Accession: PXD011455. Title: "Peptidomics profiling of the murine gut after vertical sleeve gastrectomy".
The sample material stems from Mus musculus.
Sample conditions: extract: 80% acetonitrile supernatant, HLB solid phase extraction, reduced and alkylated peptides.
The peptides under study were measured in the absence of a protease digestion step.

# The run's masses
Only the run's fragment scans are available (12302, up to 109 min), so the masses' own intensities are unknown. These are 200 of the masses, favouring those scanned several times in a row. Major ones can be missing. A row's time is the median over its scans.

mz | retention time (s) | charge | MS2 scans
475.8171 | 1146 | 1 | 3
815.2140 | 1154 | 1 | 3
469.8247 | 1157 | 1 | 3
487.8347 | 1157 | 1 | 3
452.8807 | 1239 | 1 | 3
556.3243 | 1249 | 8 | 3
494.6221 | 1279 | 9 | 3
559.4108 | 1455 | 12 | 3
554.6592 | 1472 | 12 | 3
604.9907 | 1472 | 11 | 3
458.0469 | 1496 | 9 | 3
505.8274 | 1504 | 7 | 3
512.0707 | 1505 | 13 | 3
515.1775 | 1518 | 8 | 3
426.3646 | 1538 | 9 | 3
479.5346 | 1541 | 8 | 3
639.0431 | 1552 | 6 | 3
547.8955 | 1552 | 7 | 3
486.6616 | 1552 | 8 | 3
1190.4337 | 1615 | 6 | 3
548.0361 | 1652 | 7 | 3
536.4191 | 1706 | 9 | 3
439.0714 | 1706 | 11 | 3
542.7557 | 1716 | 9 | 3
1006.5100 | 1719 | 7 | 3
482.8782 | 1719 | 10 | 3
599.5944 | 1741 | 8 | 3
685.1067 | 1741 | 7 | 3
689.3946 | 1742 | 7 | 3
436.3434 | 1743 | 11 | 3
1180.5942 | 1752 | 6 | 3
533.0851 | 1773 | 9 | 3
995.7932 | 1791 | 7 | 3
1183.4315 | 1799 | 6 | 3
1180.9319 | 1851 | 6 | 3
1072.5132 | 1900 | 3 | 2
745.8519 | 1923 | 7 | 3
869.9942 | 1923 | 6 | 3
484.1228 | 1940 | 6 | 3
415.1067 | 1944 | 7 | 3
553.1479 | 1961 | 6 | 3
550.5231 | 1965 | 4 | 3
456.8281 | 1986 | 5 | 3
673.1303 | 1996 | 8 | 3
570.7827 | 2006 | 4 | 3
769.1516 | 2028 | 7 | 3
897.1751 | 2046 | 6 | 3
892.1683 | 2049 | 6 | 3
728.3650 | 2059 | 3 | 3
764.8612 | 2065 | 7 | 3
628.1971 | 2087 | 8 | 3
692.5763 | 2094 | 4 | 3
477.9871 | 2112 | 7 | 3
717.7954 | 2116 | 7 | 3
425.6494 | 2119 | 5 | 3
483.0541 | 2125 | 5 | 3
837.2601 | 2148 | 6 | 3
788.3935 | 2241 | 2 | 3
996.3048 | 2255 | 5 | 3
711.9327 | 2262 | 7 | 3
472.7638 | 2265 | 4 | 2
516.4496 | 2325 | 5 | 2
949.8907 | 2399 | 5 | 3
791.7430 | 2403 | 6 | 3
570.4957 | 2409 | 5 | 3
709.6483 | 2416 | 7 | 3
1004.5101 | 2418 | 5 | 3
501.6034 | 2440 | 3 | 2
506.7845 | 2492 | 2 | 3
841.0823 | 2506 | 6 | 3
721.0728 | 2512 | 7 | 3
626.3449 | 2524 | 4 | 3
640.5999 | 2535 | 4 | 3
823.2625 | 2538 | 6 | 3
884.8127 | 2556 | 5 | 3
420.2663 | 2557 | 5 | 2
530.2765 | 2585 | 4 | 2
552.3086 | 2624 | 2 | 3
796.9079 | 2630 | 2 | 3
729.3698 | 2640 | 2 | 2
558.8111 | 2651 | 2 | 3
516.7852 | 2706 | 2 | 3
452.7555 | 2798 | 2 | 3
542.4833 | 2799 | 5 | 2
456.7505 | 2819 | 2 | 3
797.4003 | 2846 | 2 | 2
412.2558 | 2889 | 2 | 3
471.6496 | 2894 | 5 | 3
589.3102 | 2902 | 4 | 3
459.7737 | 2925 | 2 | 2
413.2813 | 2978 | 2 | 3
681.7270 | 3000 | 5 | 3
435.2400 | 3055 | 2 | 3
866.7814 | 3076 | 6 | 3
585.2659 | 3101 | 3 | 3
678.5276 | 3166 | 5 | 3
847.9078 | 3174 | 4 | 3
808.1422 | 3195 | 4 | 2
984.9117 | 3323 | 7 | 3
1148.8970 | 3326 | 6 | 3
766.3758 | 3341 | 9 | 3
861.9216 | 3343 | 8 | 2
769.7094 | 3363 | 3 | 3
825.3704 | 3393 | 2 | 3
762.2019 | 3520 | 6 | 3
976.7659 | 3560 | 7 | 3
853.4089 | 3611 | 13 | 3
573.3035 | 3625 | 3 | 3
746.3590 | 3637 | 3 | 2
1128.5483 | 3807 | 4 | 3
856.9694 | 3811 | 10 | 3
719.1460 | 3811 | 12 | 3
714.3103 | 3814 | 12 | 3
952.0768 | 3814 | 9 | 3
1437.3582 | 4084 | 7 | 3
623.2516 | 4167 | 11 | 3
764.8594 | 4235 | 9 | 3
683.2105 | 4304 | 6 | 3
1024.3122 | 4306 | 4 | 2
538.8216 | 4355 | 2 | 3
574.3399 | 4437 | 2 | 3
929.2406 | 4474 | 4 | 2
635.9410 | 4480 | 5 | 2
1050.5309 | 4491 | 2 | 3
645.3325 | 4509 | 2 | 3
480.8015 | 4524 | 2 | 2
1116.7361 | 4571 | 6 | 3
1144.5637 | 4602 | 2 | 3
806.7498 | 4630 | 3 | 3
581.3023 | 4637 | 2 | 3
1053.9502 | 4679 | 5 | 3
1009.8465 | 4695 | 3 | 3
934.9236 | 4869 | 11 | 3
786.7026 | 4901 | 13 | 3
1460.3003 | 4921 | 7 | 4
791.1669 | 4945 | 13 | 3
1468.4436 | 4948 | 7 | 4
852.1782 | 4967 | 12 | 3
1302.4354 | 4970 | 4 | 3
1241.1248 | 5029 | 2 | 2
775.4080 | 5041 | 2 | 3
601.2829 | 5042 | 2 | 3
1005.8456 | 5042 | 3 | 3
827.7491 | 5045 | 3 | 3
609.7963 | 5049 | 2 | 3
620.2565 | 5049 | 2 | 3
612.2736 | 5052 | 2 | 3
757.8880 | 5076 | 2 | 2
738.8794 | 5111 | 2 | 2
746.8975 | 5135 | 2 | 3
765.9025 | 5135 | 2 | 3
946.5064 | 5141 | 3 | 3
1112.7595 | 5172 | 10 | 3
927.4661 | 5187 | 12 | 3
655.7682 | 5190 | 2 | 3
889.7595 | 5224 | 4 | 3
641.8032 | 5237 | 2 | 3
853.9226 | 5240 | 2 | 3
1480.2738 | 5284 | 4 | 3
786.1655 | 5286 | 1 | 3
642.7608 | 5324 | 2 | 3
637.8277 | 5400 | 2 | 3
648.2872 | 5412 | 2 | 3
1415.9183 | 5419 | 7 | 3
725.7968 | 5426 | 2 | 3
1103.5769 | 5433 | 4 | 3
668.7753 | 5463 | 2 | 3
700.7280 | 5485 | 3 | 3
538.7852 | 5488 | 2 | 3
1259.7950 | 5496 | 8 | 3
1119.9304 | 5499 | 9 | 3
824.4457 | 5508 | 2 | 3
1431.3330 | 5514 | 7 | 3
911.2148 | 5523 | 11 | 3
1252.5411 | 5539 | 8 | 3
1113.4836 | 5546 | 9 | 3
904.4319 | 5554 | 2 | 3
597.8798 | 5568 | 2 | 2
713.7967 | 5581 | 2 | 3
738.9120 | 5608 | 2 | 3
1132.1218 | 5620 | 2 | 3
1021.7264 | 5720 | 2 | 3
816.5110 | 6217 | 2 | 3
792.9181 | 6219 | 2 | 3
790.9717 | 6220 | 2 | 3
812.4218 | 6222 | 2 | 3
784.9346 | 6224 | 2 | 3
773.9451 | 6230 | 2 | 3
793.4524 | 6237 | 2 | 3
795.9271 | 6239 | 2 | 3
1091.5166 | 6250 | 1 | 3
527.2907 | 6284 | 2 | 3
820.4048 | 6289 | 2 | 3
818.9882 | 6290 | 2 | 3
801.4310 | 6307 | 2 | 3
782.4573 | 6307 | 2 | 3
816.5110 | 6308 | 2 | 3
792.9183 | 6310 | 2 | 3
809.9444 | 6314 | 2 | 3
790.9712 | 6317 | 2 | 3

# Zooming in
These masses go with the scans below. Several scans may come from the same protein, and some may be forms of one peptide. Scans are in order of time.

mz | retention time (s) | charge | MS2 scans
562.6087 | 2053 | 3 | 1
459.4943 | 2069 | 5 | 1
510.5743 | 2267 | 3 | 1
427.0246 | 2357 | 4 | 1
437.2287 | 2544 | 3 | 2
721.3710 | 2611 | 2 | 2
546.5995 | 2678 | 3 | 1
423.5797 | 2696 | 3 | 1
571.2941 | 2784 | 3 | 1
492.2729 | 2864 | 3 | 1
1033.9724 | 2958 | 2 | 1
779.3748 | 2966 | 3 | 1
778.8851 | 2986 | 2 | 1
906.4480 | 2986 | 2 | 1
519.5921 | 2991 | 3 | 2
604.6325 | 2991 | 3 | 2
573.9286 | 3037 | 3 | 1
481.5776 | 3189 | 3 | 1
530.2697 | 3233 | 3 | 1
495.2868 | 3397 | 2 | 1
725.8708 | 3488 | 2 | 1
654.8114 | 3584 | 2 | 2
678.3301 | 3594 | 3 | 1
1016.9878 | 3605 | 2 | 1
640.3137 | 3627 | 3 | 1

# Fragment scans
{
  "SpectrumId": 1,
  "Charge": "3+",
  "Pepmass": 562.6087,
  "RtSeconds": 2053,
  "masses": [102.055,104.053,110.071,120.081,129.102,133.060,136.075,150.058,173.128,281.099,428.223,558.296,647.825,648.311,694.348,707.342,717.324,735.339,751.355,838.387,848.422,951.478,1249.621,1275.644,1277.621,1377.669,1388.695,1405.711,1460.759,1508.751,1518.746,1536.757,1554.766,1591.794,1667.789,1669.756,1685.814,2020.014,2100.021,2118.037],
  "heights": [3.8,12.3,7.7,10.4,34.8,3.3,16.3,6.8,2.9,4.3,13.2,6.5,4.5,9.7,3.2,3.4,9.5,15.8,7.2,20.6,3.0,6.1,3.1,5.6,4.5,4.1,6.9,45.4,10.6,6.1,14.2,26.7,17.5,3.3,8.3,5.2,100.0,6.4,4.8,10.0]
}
Hits:
#1 RVGDYGSLSGREKMM 0.99
Ions assigned: immonium E at 102.055; immonium M at 104.053; b2-NH3^2 at 120.081; immonium Y at 136.075; y1 at 150.058; y2 at 281.099; b4 at 428.223; b6 at 648.311; y5 at 694.348; a7 at 707.342; b7-H2O at 717.324; b7 at 735.339; y6 at 751.355; y7 at 838.387; b8 at 848.422; y8 at 951.478; a12 at 1249.621; b12 at 1277.621; b13-NH3 at 1388.695; b13 at 1405.711; b14-H2O at 1518.746; b14 at 1536.757; parent at 1685.814

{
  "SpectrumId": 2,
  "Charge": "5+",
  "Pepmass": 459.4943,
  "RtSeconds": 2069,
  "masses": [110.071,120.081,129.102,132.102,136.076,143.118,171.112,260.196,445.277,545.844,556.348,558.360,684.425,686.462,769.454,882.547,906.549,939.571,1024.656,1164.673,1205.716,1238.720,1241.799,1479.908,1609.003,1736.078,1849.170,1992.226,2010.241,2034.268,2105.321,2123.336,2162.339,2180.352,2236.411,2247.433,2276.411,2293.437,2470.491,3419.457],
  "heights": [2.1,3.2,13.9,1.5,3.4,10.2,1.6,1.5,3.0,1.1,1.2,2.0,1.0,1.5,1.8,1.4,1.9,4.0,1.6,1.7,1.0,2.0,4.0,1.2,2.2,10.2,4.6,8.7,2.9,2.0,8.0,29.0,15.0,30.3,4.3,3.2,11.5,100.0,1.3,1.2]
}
Hits:
#1 GLLRKGGEKIGEKLKKIGQKI 0.99
Ions assigned: y1 at 132.102; a2 at 143.118; b2 at 171.112; y2 at 260.196; y4 at 445.277; y5 at 558.360; y6 at 686.462; b9 at 939.571; b12 at 1238.720; y11 at 1241.799; b14 at 1479.908; b16 at 1736.078; b17 at 1849.170; y18-H2O at 1992.226; y18 at 2010.241; b19 at 2034.268; y19-H2O at 2105.321; y19 at 2123.336; b20 at 2162.339; y20 at 2236.411; parent at 2293.437

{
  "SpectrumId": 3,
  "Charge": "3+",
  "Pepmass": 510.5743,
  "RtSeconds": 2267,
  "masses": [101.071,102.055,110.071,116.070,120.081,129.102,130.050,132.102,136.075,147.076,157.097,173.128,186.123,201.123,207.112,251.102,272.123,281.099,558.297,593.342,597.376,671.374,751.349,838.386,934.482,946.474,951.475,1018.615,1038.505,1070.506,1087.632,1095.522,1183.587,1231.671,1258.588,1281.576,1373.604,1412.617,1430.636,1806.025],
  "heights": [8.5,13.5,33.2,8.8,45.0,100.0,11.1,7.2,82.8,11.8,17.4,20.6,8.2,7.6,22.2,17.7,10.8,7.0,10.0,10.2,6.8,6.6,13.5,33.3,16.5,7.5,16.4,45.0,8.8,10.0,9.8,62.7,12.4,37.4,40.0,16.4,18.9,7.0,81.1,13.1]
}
Relative to scan 1, the neutral mass is about 156.10 Da lighter. The peaks in common include that scan's y2, y6, y7 and y8. Shifted by that mass: that scan's b4 to 272.123 (b3 here).
Hits:
#1 VGDYGSLSGREKMM 0.99
Ions assigned: immonium E at 102.055; a2 at 129.102; immonium Y at 136.075; b2 at 157.097; int SL-CO at 173.128; int SL at 201.123; b3 at 272.123; y2 at 281.099; y6 at 751.349; y7 at 838.386; y8 at 951.475; y9 at 1038.505; y10 at 1095.522; y11 at 1258.588; y12 at 1373.604; y13-H2O at 1412.617; y13 at 1430.636

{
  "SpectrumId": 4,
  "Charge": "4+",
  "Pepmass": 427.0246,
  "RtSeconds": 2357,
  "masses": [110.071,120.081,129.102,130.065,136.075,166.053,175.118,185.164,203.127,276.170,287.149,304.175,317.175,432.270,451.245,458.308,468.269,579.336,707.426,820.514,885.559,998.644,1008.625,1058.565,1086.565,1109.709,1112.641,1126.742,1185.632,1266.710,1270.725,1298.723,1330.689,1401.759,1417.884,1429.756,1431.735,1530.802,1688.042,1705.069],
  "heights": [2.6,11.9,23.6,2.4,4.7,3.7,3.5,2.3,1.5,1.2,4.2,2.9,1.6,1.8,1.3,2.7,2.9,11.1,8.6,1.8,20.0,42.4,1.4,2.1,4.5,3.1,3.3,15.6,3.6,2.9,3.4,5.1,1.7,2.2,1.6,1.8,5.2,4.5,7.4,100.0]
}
Hits:
#1 FRFKKISRLAGLLR 0.99
Ions assigned: immonium F at 120.081; y1 at 175.118; b2-NH3 at 287.149; b2 at 304.175; int RFK at 432.270; b3 at 451.245; y4 at 458.308; b4 at 579.336; b5 at 707.426; b6 at 820.514; y8 at 885.559; y9 at 998.644; y10-NH3 at 1109.709; y10 at 1126.742; b12 at 1417.884; parent at 1705.069

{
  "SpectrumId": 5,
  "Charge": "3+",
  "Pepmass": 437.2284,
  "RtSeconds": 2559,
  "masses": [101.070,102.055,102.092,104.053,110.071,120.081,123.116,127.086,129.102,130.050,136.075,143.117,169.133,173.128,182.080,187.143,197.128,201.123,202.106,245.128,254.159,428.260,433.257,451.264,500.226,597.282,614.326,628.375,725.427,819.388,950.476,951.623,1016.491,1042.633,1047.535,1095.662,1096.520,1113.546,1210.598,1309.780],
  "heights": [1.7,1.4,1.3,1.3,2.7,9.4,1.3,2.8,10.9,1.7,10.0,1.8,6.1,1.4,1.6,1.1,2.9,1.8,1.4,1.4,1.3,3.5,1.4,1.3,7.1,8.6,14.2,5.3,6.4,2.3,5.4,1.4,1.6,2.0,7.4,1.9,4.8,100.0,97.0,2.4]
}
Hits:
#1 VPPRMDYRLY 0.95
Ions assigned: immonium M at 104.053; immonium Y at 136.075; a2 at 169.133; y1 at 182.080; b2 at 197.128; int PR at 254.159; b4-NH3 at 433.257; y3 at 451.264; int PRMD at 500.226; int PPRMD at 597.282; y4 at 614.326; int PRMDYR at 819.388; y7 at 1016.491; y8-NH3 at 1096.520; y8 at 1113.546; y9 at 1210.598

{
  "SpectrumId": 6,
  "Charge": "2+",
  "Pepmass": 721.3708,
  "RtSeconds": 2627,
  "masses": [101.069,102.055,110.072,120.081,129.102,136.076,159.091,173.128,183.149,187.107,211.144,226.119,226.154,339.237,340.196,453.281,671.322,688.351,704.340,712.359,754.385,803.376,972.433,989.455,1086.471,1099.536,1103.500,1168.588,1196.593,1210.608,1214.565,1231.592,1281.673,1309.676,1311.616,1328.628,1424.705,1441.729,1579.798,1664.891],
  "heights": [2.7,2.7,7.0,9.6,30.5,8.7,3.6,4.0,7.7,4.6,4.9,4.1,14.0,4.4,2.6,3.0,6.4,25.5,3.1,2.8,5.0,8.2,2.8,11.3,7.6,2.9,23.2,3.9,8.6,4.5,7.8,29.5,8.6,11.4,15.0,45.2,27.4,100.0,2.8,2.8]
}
Hits:
#1 LPKNWDWRNVN 0.99
Ions assigned: immonium W at 159.091; a2 at 183.149; b2 at 211.144; int PK at 226.154; b3 at 339.237; int PKN at 340.196; b4 at 453.281; y5-NH3 at 671.322; y5 at 688.351; parent-H2O^2 at 712.359; b6 at 754.385; y6 at 803.376; y7-NH3 at 972.433; y7 at 989.455; y8-NH3 at 1086.471; y8 at 1103.500; b9 at 1210.608; y9-NH3 at 1214.565; y9 at 1231.592; a10 at 1281.673; b10 at 1309.676; y10-NH3 at 1311.616; parent at 1441.729

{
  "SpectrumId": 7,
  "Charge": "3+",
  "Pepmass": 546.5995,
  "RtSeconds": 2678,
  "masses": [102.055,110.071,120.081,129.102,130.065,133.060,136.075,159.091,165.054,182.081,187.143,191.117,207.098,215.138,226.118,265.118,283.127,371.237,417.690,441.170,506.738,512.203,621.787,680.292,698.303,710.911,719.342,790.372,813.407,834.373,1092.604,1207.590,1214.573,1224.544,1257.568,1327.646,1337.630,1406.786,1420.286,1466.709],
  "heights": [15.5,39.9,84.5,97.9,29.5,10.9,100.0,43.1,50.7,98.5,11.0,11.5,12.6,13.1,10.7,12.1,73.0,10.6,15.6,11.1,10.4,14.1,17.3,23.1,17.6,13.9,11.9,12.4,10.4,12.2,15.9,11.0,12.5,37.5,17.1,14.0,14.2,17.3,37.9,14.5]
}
Hits:
#1 TSHDASVKEWTITY 0.90
Ions assigned: immonium E at 102.055; immonium H at 110.071; immonium Y at 136.075; immonium W at 159.091; y1 at 182.081; int TI-CO at 187.143; int TI at 215.138; y2-H2O at 265.118; y2 at 283.127; b4 at 441.170; b5 at 512.203; b11^2 at 621.787; b7-H2O at 680.292; b7 at 698.303; b11-H2O at 1224.544; b12-H2O at 1337.630

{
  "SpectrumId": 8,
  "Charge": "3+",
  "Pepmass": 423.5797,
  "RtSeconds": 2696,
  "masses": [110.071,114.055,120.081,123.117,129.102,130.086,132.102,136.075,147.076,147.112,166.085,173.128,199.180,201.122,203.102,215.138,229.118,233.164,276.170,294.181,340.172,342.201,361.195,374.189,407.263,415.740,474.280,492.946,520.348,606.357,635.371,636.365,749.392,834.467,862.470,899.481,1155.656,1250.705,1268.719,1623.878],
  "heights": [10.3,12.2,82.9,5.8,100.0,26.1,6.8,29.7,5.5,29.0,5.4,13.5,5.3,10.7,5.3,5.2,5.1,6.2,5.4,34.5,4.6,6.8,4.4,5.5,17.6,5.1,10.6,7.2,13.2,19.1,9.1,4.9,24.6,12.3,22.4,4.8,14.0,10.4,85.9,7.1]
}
Hits:
#1 (ac)-AKKTYDLLFK 0.99
Ions assigned: b1 at 114.055; immonium F at 120.081; y1-H2O at 129.102; y1-NH3 at 130.086; immonium Y at 136.075; y1 at 147.112; int DL-CO at 201.122; int DL at 229.118; y2-H2O at 276.170; y2 at 294.181; int DLL at 342.201; y3 at 407.263; y4 at 520.348; y5 at 635.371; b6 at 749.392; a7 at 834.467; b7 at 862.470; y7 at 899.481; y9 at 1155.656; parent at 1268.719

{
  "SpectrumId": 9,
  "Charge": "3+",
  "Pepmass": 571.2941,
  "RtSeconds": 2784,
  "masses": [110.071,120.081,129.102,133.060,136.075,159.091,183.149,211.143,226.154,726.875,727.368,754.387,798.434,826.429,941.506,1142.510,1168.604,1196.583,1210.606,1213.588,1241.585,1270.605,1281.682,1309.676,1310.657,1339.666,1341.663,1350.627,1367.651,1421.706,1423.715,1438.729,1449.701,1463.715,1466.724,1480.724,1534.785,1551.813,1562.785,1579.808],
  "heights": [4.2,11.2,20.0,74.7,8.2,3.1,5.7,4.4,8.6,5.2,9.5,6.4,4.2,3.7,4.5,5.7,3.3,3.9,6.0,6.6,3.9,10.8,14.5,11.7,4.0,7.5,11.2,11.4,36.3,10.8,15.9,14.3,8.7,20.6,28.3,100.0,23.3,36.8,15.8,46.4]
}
Against scan 6, this peptide measures about 270.13 Da heavier. Recurring here: scan 6's b2, b6, b9 and b10.
Hits:
#1 LPKNWDWRNVNGVN 0.99
Ions assigned: y1 at 133.060; immonium W at 159.091; a2 at 183.149; b2 at 211.143; int PK at 226.154; b6 at 754.387; b9 at 1210.606; y10-H2O at 1241.585; a10 at 1281.682; b10 at 1309.676; b11 at 1423.715; b12-NH3 at 1463.715; a13 at 1551.813; b13-NH3 at 1562.785; b13 at 1579.808

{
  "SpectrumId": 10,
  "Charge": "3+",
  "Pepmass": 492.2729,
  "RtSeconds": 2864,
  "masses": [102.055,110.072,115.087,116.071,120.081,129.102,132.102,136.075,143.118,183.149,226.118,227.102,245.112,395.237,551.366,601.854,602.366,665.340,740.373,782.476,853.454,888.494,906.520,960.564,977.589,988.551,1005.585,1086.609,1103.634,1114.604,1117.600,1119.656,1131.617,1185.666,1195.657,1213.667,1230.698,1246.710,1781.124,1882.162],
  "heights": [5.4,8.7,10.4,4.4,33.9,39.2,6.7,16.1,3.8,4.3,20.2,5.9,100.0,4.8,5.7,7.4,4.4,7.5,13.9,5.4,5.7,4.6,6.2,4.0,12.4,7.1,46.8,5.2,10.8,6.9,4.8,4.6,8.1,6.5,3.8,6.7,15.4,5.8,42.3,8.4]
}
Hits:
#1 KNFFQKLVPQPE 0.90
Ions assigned: immonium E at 102.055; immonium F at 120.081; b2-NH3 at 226.118; y2-H2O at 227.102; y2 at 245.112; b5 at 665.340; b7 at 906.520; a8 at 977.589; b8-NH3 at 988.551; b8 at 1005.585; b10-NH3 at 1213.667; b10 at 1230.698

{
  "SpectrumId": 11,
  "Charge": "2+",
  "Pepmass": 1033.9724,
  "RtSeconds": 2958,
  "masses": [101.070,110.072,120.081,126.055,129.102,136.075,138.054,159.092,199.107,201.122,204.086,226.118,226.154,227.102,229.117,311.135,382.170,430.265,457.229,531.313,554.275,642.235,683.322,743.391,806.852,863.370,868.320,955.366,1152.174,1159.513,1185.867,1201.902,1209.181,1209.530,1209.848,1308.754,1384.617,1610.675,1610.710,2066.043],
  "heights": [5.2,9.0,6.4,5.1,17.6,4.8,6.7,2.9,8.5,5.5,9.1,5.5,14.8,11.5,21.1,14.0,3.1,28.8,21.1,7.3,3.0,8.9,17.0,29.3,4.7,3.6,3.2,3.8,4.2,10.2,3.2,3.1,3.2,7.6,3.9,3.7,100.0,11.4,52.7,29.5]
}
Hits:
#1 LDLDPEPQGDEDPDTPKSV 0.99
Ions assigned: immonium Q at 101.070; int TP at 199.107; a2 at 201.122; int PQ at 226.118; int PK at 226.154; int PE at 227.102; b2 at 229.117; y4 at 430.265; b4 at 457.229; y5 at 531.313; b5 at 554.275; int PQGDED at 642.235; b6 at 683.322; y7 at 743.391; y16^2 at 863.370; y11 at 1159.513; b11 at 1209.530; y13 at 1384.617; y15 at 1610.710

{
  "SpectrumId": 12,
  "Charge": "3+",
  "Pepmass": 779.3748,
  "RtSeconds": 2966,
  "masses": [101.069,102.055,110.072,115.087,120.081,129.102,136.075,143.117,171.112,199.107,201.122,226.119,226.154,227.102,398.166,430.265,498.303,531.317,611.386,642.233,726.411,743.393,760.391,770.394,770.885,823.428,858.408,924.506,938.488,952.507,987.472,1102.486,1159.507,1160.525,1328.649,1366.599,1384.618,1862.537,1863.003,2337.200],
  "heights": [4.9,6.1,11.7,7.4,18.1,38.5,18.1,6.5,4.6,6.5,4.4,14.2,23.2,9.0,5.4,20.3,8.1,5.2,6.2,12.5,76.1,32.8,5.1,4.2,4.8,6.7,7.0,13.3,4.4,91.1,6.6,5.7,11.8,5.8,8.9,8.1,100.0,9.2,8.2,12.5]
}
Compared with scan 11, this peptide measures about 269.17 Da heavier. Shared peaks include scan 11's y4, y5, y7, y11 and y13. Shifted by that mass: scan 11's b2 to 498.303 (b4 here), b4 to 726.411 (b6 here), b6 to 952.507 (b8 here).
Hits:
#1 RLLDLDPEPQGDEDPDTPKSV 0.90
Ions assigned: immonium Q at 101.069; immonium E at 102.055; int TP-CO at 171.112; int TP at 199.107; int PQ at 226.119; int PK at 226.154; int PE at 227.102; int PQGD at 398.166; y4 at 430.265; b4 at 498.303; y5 at 531.317; b5 at 611.386; int PQGDED at 642.233; b6 at 726.411; y7 at 743.393; a8 at 924.506; b8 at 952.507; y10 at 1102.486; y11 at 1159.507; y13-H2O at 1366.599; y13 at 1384.618

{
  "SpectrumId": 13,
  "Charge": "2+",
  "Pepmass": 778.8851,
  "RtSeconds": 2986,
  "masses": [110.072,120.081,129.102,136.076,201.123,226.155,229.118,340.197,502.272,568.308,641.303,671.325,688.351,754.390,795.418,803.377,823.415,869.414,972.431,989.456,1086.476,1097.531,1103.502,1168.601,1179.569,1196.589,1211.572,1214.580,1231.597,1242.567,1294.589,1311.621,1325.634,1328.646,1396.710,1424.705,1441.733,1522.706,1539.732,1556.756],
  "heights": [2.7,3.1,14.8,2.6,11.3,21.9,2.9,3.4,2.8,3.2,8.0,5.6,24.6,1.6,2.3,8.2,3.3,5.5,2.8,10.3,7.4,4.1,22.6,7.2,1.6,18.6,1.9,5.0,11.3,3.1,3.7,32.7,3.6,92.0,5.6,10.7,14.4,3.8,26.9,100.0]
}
Relative to scan 6, the neutral mass is about 115.03 Da heavier. Recurring here: scan 6's y5, y6, y7, y8 and y9. Shifted by that mass: that scan's b4 to 568.308 (b5 here), b6 to 869.414 (b7 here), b9 to 1325.634 (b10 here), b10 to 1424.705 (b11 here).
Hits:
#1 DLPKNWDWRNVN 0.99
Ions assigned: a2 at 201.123; int PK at 226.155; b2 at 229.118; int PKN at 340.197; y4 at 502.272; b5 at 568.308; int PKNWD at 641.303; y5-NH3 at 671.325; y5 at 688.351; b6 at 754.390; y6 at 803.377; b7 at 869.414; y7-NH3 at 972.431; y7 at 989.456; y8-NH3 at 1086.476; y8 at 1103.502; y9 at 1231.597; y10-NH3 at 1311.621; b10 at 1325.634; y10 at 1328.646; a11 at 1396.710; b11 at 1424.705; y11 at 1441.733; parent at 1556.756

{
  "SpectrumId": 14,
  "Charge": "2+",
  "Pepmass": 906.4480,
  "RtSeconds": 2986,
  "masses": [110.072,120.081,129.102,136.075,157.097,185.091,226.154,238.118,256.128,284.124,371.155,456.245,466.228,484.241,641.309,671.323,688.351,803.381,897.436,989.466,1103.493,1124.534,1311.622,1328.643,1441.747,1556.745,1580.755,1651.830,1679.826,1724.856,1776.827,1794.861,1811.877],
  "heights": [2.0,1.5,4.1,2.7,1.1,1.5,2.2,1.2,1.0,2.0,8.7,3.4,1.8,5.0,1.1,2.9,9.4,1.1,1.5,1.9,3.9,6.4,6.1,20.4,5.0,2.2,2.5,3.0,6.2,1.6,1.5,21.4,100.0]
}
Relative to scan 13, the neutral mass is about 255.13 Da heavier. The peaks in common include that scan's y5, y6, y7, y8, y10 and y11. Shifted by that mass: that scan's b2 to 484.241 (b5 here), b7 to 1124.534 (b10 here), b10 to 1580.755 (b13 here), b11 to 1679.826 (b14 here).
Hits:
#1 SPADLPKNWDWRNVN 0.99
Ions assigned: a2 at 157.097; b2 at 185.091; b3-H2O at 238.118; b3 at 256.128; int PAD at 284.124; b4 at 371.155; a5 at 456.245; b5-H2O at 466.228; b5 at 484.241; y5-NH3 at 671.323; y5 at 688.351; y6 at 803.381; parent-H2O^2 at 897.436; y7 at 989.466; y8 at 1103.493; b10 at 1124.534; y10-NH3 at 1311.622; y10 at 1328.643; y11 at 1441.747; y12 at 1556.745; b13 at 1580.755; a14 at 1651.830; b14 at 1679.826; y14 at 1724.856; parent at 1811.877

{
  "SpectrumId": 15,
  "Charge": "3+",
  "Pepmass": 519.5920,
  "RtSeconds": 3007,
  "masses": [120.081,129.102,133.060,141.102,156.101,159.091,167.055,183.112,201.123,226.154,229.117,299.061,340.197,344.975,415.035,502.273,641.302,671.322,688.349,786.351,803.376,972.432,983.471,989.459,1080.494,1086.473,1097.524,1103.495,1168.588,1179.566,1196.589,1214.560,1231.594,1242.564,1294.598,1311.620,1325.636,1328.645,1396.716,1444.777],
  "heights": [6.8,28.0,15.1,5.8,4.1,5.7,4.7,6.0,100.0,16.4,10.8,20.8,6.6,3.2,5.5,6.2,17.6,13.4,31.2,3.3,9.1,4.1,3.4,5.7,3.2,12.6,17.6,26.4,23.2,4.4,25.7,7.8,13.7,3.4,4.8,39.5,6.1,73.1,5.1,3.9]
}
Same neutral mass as scan 13, at another charge and at about the same time. Shared peaks include that scan's b10, y4, y5, y6, y7, y8, y9 and y10.
Hits:
#1 DLPKNWDWRNVN 0.99
Ions assigned: y1 at 133.060; immonium W at 159.091; a2 at 201.123; int PK at 226.154; b2 at 229.117; int PKN at 340.197; y4 at 502.273; int PKNWD at 641.302; y5-NH3 at 671.322; y5 at 688.349; y6-NH3 at 786.351; y6 at 803.376; y7-NH3 at 972.432; y7 at 989.459; y8-NH3 at 1086.473; y8 at 1103.495; y9-NH3 at 1214.560; y9 at 1231.594; y10-NH3 at 1311.620; b10 at 1325.636; y10 at 1328.645

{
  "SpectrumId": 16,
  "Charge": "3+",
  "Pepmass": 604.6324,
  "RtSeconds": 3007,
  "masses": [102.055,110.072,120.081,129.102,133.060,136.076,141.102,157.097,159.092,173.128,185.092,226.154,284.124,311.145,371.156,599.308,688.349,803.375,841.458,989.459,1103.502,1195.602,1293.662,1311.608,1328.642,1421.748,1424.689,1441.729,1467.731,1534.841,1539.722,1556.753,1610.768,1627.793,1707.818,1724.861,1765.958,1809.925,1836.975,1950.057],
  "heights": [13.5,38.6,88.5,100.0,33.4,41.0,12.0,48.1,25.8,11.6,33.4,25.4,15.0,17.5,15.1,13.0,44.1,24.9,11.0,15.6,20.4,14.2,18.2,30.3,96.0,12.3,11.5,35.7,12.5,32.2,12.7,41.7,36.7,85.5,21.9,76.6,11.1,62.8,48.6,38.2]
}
Same neutral mass as scan 14, in a different charge state and at about the same time. Recurring here: that scan's y5, y6, y7, y8, y10, y11, y12 and y14.
Hits:
#1 SPADLPKNWDWRNVN 0.99
Ions assigned: y1 at 133.060; a2 at 157.097; immonium W at 159.092; b2 at 185.092; int PK at 226.154; int PAD at 284.124; b4 at 371.156; y5 at 688.349; y6 at 803.375; y7 at 989.459; y8 at 1103.502; y10-NH3 at 1311.608; y10 at 1328.642; y11-NH3 at 1424.689; y11 at 1441.729; y12-NH3 at 1539.722; y12 at 1556.753; y13-NH3 at 1610.768; y13 at 1627.793; y14-NH3 at 1707.818; y14 at 1724.861

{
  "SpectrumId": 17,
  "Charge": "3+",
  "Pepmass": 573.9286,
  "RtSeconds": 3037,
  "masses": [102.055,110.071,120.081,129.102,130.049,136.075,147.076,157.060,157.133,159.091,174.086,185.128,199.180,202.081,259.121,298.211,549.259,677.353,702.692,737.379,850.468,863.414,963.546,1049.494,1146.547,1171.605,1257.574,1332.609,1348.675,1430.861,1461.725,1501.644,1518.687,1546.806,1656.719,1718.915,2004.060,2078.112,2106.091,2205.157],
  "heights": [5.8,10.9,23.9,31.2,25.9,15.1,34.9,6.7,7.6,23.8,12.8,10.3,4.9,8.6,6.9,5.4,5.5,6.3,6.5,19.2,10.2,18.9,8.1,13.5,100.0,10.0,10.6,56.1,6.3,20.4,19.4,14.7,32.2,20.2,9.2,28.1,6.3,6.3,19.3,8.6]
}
Hits:
#1 NSWGEPWGEKGWMR 0.99
Ions assigned: immonium E at 102.055; immonium W at 159.091; a2 at 174.086; b2 at 202.081; y4 at 549.259; y5 at 677.353; y7 at 863.414; y8 at 1049.494; y9 at 1146.547; y10-H2O at 1257.574; y11 at 1332.609; y12 at 1518.687

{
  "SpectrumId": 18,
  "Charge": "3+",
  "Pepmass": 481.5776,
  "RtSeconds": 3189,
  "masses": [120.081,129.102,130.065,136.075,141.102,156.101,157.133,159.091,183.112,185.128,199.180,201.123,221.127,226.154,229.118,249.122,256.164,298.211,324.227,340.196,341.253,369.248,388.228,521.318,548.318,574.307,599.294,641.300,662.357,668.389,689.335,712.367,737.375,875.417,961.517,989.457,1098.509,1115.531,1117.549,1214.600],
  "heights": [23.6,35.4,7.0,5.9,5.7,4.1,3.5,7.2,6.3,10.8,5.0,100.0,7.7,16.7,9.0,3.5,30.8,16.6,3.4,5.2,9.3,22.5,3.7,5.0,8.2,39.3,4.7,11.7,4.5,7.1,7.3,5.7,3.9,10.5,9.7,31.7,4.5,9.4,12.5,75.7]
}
Relative to scan 15, this peptide measures about 114.04 Da lighter. Recurring here: scan 15's b2. Shifted by that mass: that scan's y4 to 388.228 (y3 here), y5 to 574.307 (y4 here), y6 to 689.335 (y5 here), y7 to 875.417 (y6 here), y8 to 989.457 (y7 here).
Hits:
#1 DLPKNWDWRNV 0.99
Ions assigned: immonium W at 159.091; a2 at 201.123; int PK at 226.154; b2 at 229.118; int PKN at 340.196; y3 at 388.228; y4 at 574.307; y9-NH3^2 at 599.294; int PKNWD at 641.300; y5 at 689.335; y6 at 875.417; y7 at 989.457; y8 at 1117.549; y9 at 1214.600

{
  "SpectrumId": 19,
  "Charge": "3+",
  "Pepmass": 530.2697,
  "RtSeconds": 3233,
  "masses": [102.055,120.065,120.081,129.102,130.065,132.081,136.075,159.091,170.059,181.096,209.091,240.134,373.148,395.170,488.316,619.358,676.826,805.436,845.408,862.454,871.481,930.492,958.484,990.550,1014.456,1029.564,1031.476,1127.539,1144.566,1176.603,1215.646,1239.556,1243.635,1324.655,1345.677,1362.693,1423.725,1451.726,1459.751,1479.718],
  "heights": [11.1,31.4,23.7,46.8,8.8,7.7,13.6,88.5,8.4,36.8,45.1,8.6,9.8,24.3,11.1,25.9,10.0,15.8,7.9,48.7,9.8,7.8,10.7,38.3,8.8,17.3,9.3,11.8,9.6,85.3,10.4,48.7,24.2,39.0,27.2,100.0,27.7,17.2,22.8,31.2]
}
Hits:
#1 EPWGEKGWMRIVT 0.99
Ions assigned: a1 at 102.055; y1 at 120.065; immonium W at 159.091; b2-H2O at 209.091; int WGE at 373.148; b3-H2O at 395.170; y4 at 488.316; y5 at 619.358; b11-H2O^2 at 676.826; y6 at 805.436; y7 at 862.454; y8 at 990.550; y11-NH3 at 1345.677; y11 at 1362.693; b12-H2O at 1451.726; y12 at 1459.751

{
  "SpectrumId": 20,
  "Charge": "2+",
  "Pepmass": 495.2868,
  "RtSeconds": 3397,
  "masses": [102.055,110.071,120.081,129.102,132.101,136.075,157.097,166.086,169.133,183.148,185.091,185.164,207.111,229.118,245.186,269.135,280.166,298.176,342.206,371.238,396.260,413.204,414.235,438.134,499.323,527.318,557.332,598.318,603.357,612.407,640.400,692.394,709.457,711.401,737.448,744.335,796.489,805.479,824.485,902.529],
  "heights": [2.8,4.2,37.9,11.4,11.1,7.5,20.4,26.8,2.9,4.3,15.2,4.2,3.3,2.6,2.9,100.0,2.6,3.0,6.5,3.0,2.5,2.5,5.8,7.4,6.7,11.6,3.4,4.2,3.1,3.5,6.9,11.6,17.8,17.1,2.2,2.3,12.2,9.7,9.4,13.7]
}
Hits:
#1 SPLGKDLLF 0.99
Ions assigned: immonium F at 120.081; a2 at 157.097; y1 at 166.086; b2 at 185.091; int DL at 229.118; b3-H2O at 280.166; b3 at 298.176; int PLGK at 396.260; int LGKD at 414.235; b6 at 598.318; y6 at 692.394; b7 at 711.401; a8 at 796.489; y7 at 805.479; b8 at 824.485; y8 at 902.529

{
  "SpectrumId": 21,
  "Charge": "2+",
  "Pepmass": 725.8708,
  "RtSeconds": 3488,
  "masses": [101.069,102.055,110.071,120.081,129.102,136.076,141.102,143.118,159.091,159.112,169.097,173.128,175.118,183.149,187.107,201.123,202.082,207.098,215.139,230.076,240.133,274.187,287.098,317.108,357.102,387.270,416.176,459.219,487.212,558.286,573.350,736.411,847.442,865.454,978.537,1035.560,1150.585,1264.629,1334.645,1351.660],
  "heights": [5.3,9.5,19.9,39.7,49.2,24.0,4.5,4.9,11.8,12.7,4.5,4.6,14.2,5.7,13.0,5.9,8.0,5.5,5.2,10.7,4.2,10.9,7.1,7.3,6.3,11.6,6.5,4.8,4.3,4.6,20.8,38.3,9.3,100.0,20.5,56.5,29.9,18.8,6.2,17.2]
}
Hits:
#1 VSNDGIEYWIVR 0.99
Ions assigned: immonium E at 102.055; immonium Y at 136.076; immonium W at 159.091; a2 at 159.112; b2-H2O at 169.097; y1 at 175.118; b2 at 187.107; int SN at 202.082; int ND at 230.076; y2 at 274.187; int NDG at 287.098; int SND at 317.108; y3 at 387.270; b4 at 416.176; y4 at 573.350; y5 at 736.411; y6-H2O at 847.442; y6 at 865.454; y7 at 978.537; y8 at 1035.560; y9 at 1150.585; y10 at 1264.629; y11-NH3 at 1334.645; y11 at 1351.660

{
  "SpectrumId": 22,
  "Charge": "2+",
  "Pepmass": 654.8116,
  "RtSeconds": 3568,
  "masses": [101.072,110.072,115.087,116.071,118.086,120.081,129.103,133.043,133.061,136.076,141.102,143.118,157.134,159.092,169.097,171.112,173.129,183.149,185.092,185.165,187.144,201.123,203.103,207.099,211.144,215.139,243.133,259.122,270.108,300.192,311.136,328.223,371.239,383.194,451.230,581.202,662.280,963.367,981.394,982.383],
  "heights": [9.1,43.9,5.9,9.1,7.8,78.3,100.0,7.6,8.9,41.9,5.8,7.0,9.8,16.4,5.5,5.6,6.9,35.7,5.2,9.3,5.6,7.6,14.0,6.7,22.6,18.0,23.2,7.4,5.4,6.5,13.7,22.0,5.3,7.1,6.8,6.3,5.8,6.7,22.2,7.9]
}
Hits:
#1 IESAC(cam)TFGDPIV 0.90
Ions assigned: y1 at 118.086; immonium F at 120.081; immonium C(cam) at 133.043; a2 at 215.139; b2 at 243.133; int GDP at 270.108; y3 at 328.223; b4-H2O at 383.194; b6 at 662.280; b9 at 981.394

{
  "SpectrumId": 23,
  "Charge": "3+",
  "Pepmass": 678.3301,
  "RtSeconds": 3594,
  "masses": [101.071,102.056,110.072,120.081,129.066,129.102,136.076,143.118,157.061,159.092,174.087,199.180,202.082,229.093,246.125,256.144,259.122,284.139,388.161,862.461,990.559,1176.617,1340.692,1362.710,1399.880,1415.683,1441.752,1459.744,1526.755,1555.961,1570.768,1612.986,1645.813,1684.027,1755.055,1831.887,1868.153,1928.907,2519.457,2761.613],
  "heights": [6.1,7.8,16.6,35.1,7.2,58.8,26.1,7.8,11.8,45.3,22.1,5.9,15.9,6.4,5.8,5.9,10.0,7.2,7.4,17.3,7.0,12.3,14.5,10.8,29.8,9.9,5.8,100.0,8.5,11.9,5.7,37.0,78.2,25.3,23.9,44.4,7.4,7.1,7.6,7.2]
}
Relative to scan 17, the neutral mass is about 313.20 Da heavier. Shared peaks include scan 17's b2. Shifted by that mass: scan 17's y4 to 862.461 (y7 here), y5 to 990.559 (y8 here), y7 to 1176.617 (y10 here), y8 to 1362.710 (y11 here), y9 to 1459.744 (y12 here).
Hits:
#1 NSWGEPWGEKGWMRIVT 0.90
Ions assigned: y1-H2O at 102.056; immonium W at 159.092; a2 at 174.087; b2 at 202.082; int PW-CO at 256.144; int PW at 284.139; b3 at 388.161; y7 at 862.461; y8 at 990.559; y10 at 1176.617; y11 at 1362.710; y12-H2O at 1441.752; y12 at 1459.744; y13-H2O at 1570.768; y14 at 1645.813; y15 at 1831.887

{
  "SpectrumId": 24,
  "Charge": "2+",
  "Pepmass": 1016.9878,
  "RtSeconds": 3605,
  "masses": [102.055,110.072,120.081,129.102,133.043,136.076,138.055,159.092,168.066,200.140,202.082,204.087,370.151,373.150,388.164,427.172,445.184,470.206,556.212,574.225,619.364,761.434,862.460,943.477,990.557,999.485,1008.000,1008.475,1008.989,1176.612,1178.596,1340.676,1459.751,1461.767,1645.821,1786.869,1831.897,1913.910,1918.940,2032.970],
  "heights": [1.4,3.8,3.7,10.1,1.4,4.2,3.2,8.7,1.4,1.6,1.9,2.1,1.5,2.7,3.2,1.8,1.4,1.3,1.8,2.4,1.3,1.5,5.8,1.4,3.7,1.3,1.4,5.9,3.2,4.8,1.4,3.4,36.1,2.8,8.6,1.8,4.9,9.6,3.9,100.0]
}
The same neutral mass as scan 23, in a different charge state and at about the same time. Shared peaks include scan 23's b2, b3, y7, y8, y10, y12, y14 and y15.
Hits:
#1 NSWGEPWGEKGWMRIVT 0.99
Ions assigned: y1-H2O at 102.055; immonium W at 159.092; b2 at 202.082; b3-H2O at 370.151; int WGE at 373.150; b3 at 388.164; b4-H2O at 427.172; b4 at 445.184; int WGEP at 470.206; b5-H2O at 556.212; b5 at 574.225; y5 at 619.364; y7 at 862.460; y8 at 990.557; parent-NH3^2 at 1008.475; y10 at 1176.612; y12 at 1459.751; y14 at 1645.821; y15 at 1831.897; b16 at 1913.910; y16 at 1918.940; parent at 2032.970

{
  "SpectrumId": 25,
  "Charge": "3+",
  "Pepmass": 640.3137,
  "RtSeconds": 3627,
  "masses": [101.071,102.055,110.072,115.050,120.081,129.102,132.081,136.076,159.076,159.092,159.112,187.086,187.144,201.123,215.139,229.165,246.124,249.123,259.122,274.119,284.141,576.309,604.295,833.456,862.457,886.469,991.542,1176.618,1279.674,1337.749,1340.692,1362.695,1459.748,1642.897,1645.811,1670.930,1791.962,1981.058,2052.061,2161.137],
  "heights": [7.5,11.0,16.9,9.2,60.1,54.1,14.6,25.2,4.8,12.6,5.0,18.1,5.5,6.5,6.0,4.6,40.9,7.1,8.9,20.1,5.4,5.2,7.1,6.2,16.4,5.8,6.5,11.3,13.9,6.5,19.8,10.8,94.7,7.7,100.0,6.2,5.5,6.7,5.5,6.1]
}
Against scan 24, this peptide measures about 114.04 Da lighter. Shared peaks include scan 24's y7, y10, y12 and y14. Shifted by that mass: that scan's b3 to 274.119 (b2 here).
Hits:
#1 SWGEPWGEKGWMRIVT 0.90
Ions assigned: y1-H2O at 102.055; immonium W at 159.092; y2-H2O at 201.123; a2 at 246.124; b2 at 274.119; int PW at 284.141; y7 at 862.457; y10 at 1176.618; y11 at 1362.695; y12 at 1459.748; y14 at 1645.811

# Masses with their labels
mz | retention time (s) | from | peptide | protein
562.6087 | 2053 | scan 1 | RVGDYGSLSGREKMM | Ctsz
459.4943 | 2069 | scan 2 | GLLRKGGEKIGEKLKKIGQKI | Camp
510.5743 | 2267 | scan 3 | VGDYGSLSGREKMM | Ctsz
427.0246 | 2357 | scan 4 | FRFKKISRLAGLLR | Camp
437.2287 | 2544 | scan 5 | VPPRMDYRLY | Tf
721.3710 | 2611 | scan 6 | LPKNWDWRNVN | Ctsz
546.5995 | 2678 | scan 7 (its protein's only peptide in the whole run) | TSHDASVKEWTITY | Wdr1 (rests on one peptide)
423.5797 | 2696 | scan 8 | (ac)-AKKTYDLLFK | Rab10
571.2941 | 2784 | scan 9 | LPKNWDWRNVNGVN | Ctsz
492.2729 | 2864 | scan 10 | KNFFQKLVPQPE | Camp
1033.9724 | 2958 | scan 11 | LDLDPEPQGDEDPDTPKSV | Camp
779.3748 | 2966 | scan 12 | RLLDLDPEPQGDEDPDTPKSV | Camp
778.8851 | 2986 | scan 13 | DLPKNWDWRNVN | Ctsz
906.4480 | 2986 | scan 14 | SPADLPKNWDWRNVN | Ctsz
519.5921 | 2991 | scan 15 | DLPKNWDWRNVN | Ctsz
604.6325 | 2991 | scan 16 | SPADLPKNWDWRNVN | Ctsz
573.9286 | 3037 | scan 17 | NSWGEPWGEKGWMR | Ctsz
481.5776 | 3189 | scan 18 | DLPKNWDWRNV | Ctsz
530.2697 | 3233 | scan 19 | EPWGEKGWMRIVT | Ctsz
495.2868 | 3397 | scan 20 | SPLGKDLLF | Tf
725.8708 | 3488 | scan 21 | VSNDGIEYWIVR | Ctsz
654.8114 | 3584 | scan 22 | IESAC(cam)TFGDPIV | Ctsz
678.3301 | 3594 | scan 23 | NSWGEPWGEKGWMRIVT | Ctsz
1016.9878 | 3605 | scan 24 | NSWGEPWGEKGWMRIVT | Ctsz
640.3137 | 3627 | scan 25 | SWGEPWGEKGWMRIVT | Ctsz

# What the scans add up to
- Scans 1, 3, 6, 9, 13, 14, 15, 16, 17, 18, 19, 21, 22, 23, 24 and 25: 13 peptides of Cathepsin Z (Ctsz, Q9WUU7). These scans cover residues 60-77, 191-205, 252-280 and 295-306 of its 306 residues.
- Scans 2, 4, 10, 11 and 12: 5 peptides of Cathelicidin antimicrobial peptide (Camp, P51437). These scans cover residues 54-74 and 130-172 of its 172 residues.
- Scans 5 and 20: 2 peptides of Serotransferrin (Tf, Q921I1). These scans cover residues 306-314 and 324-333 of its 697 residues.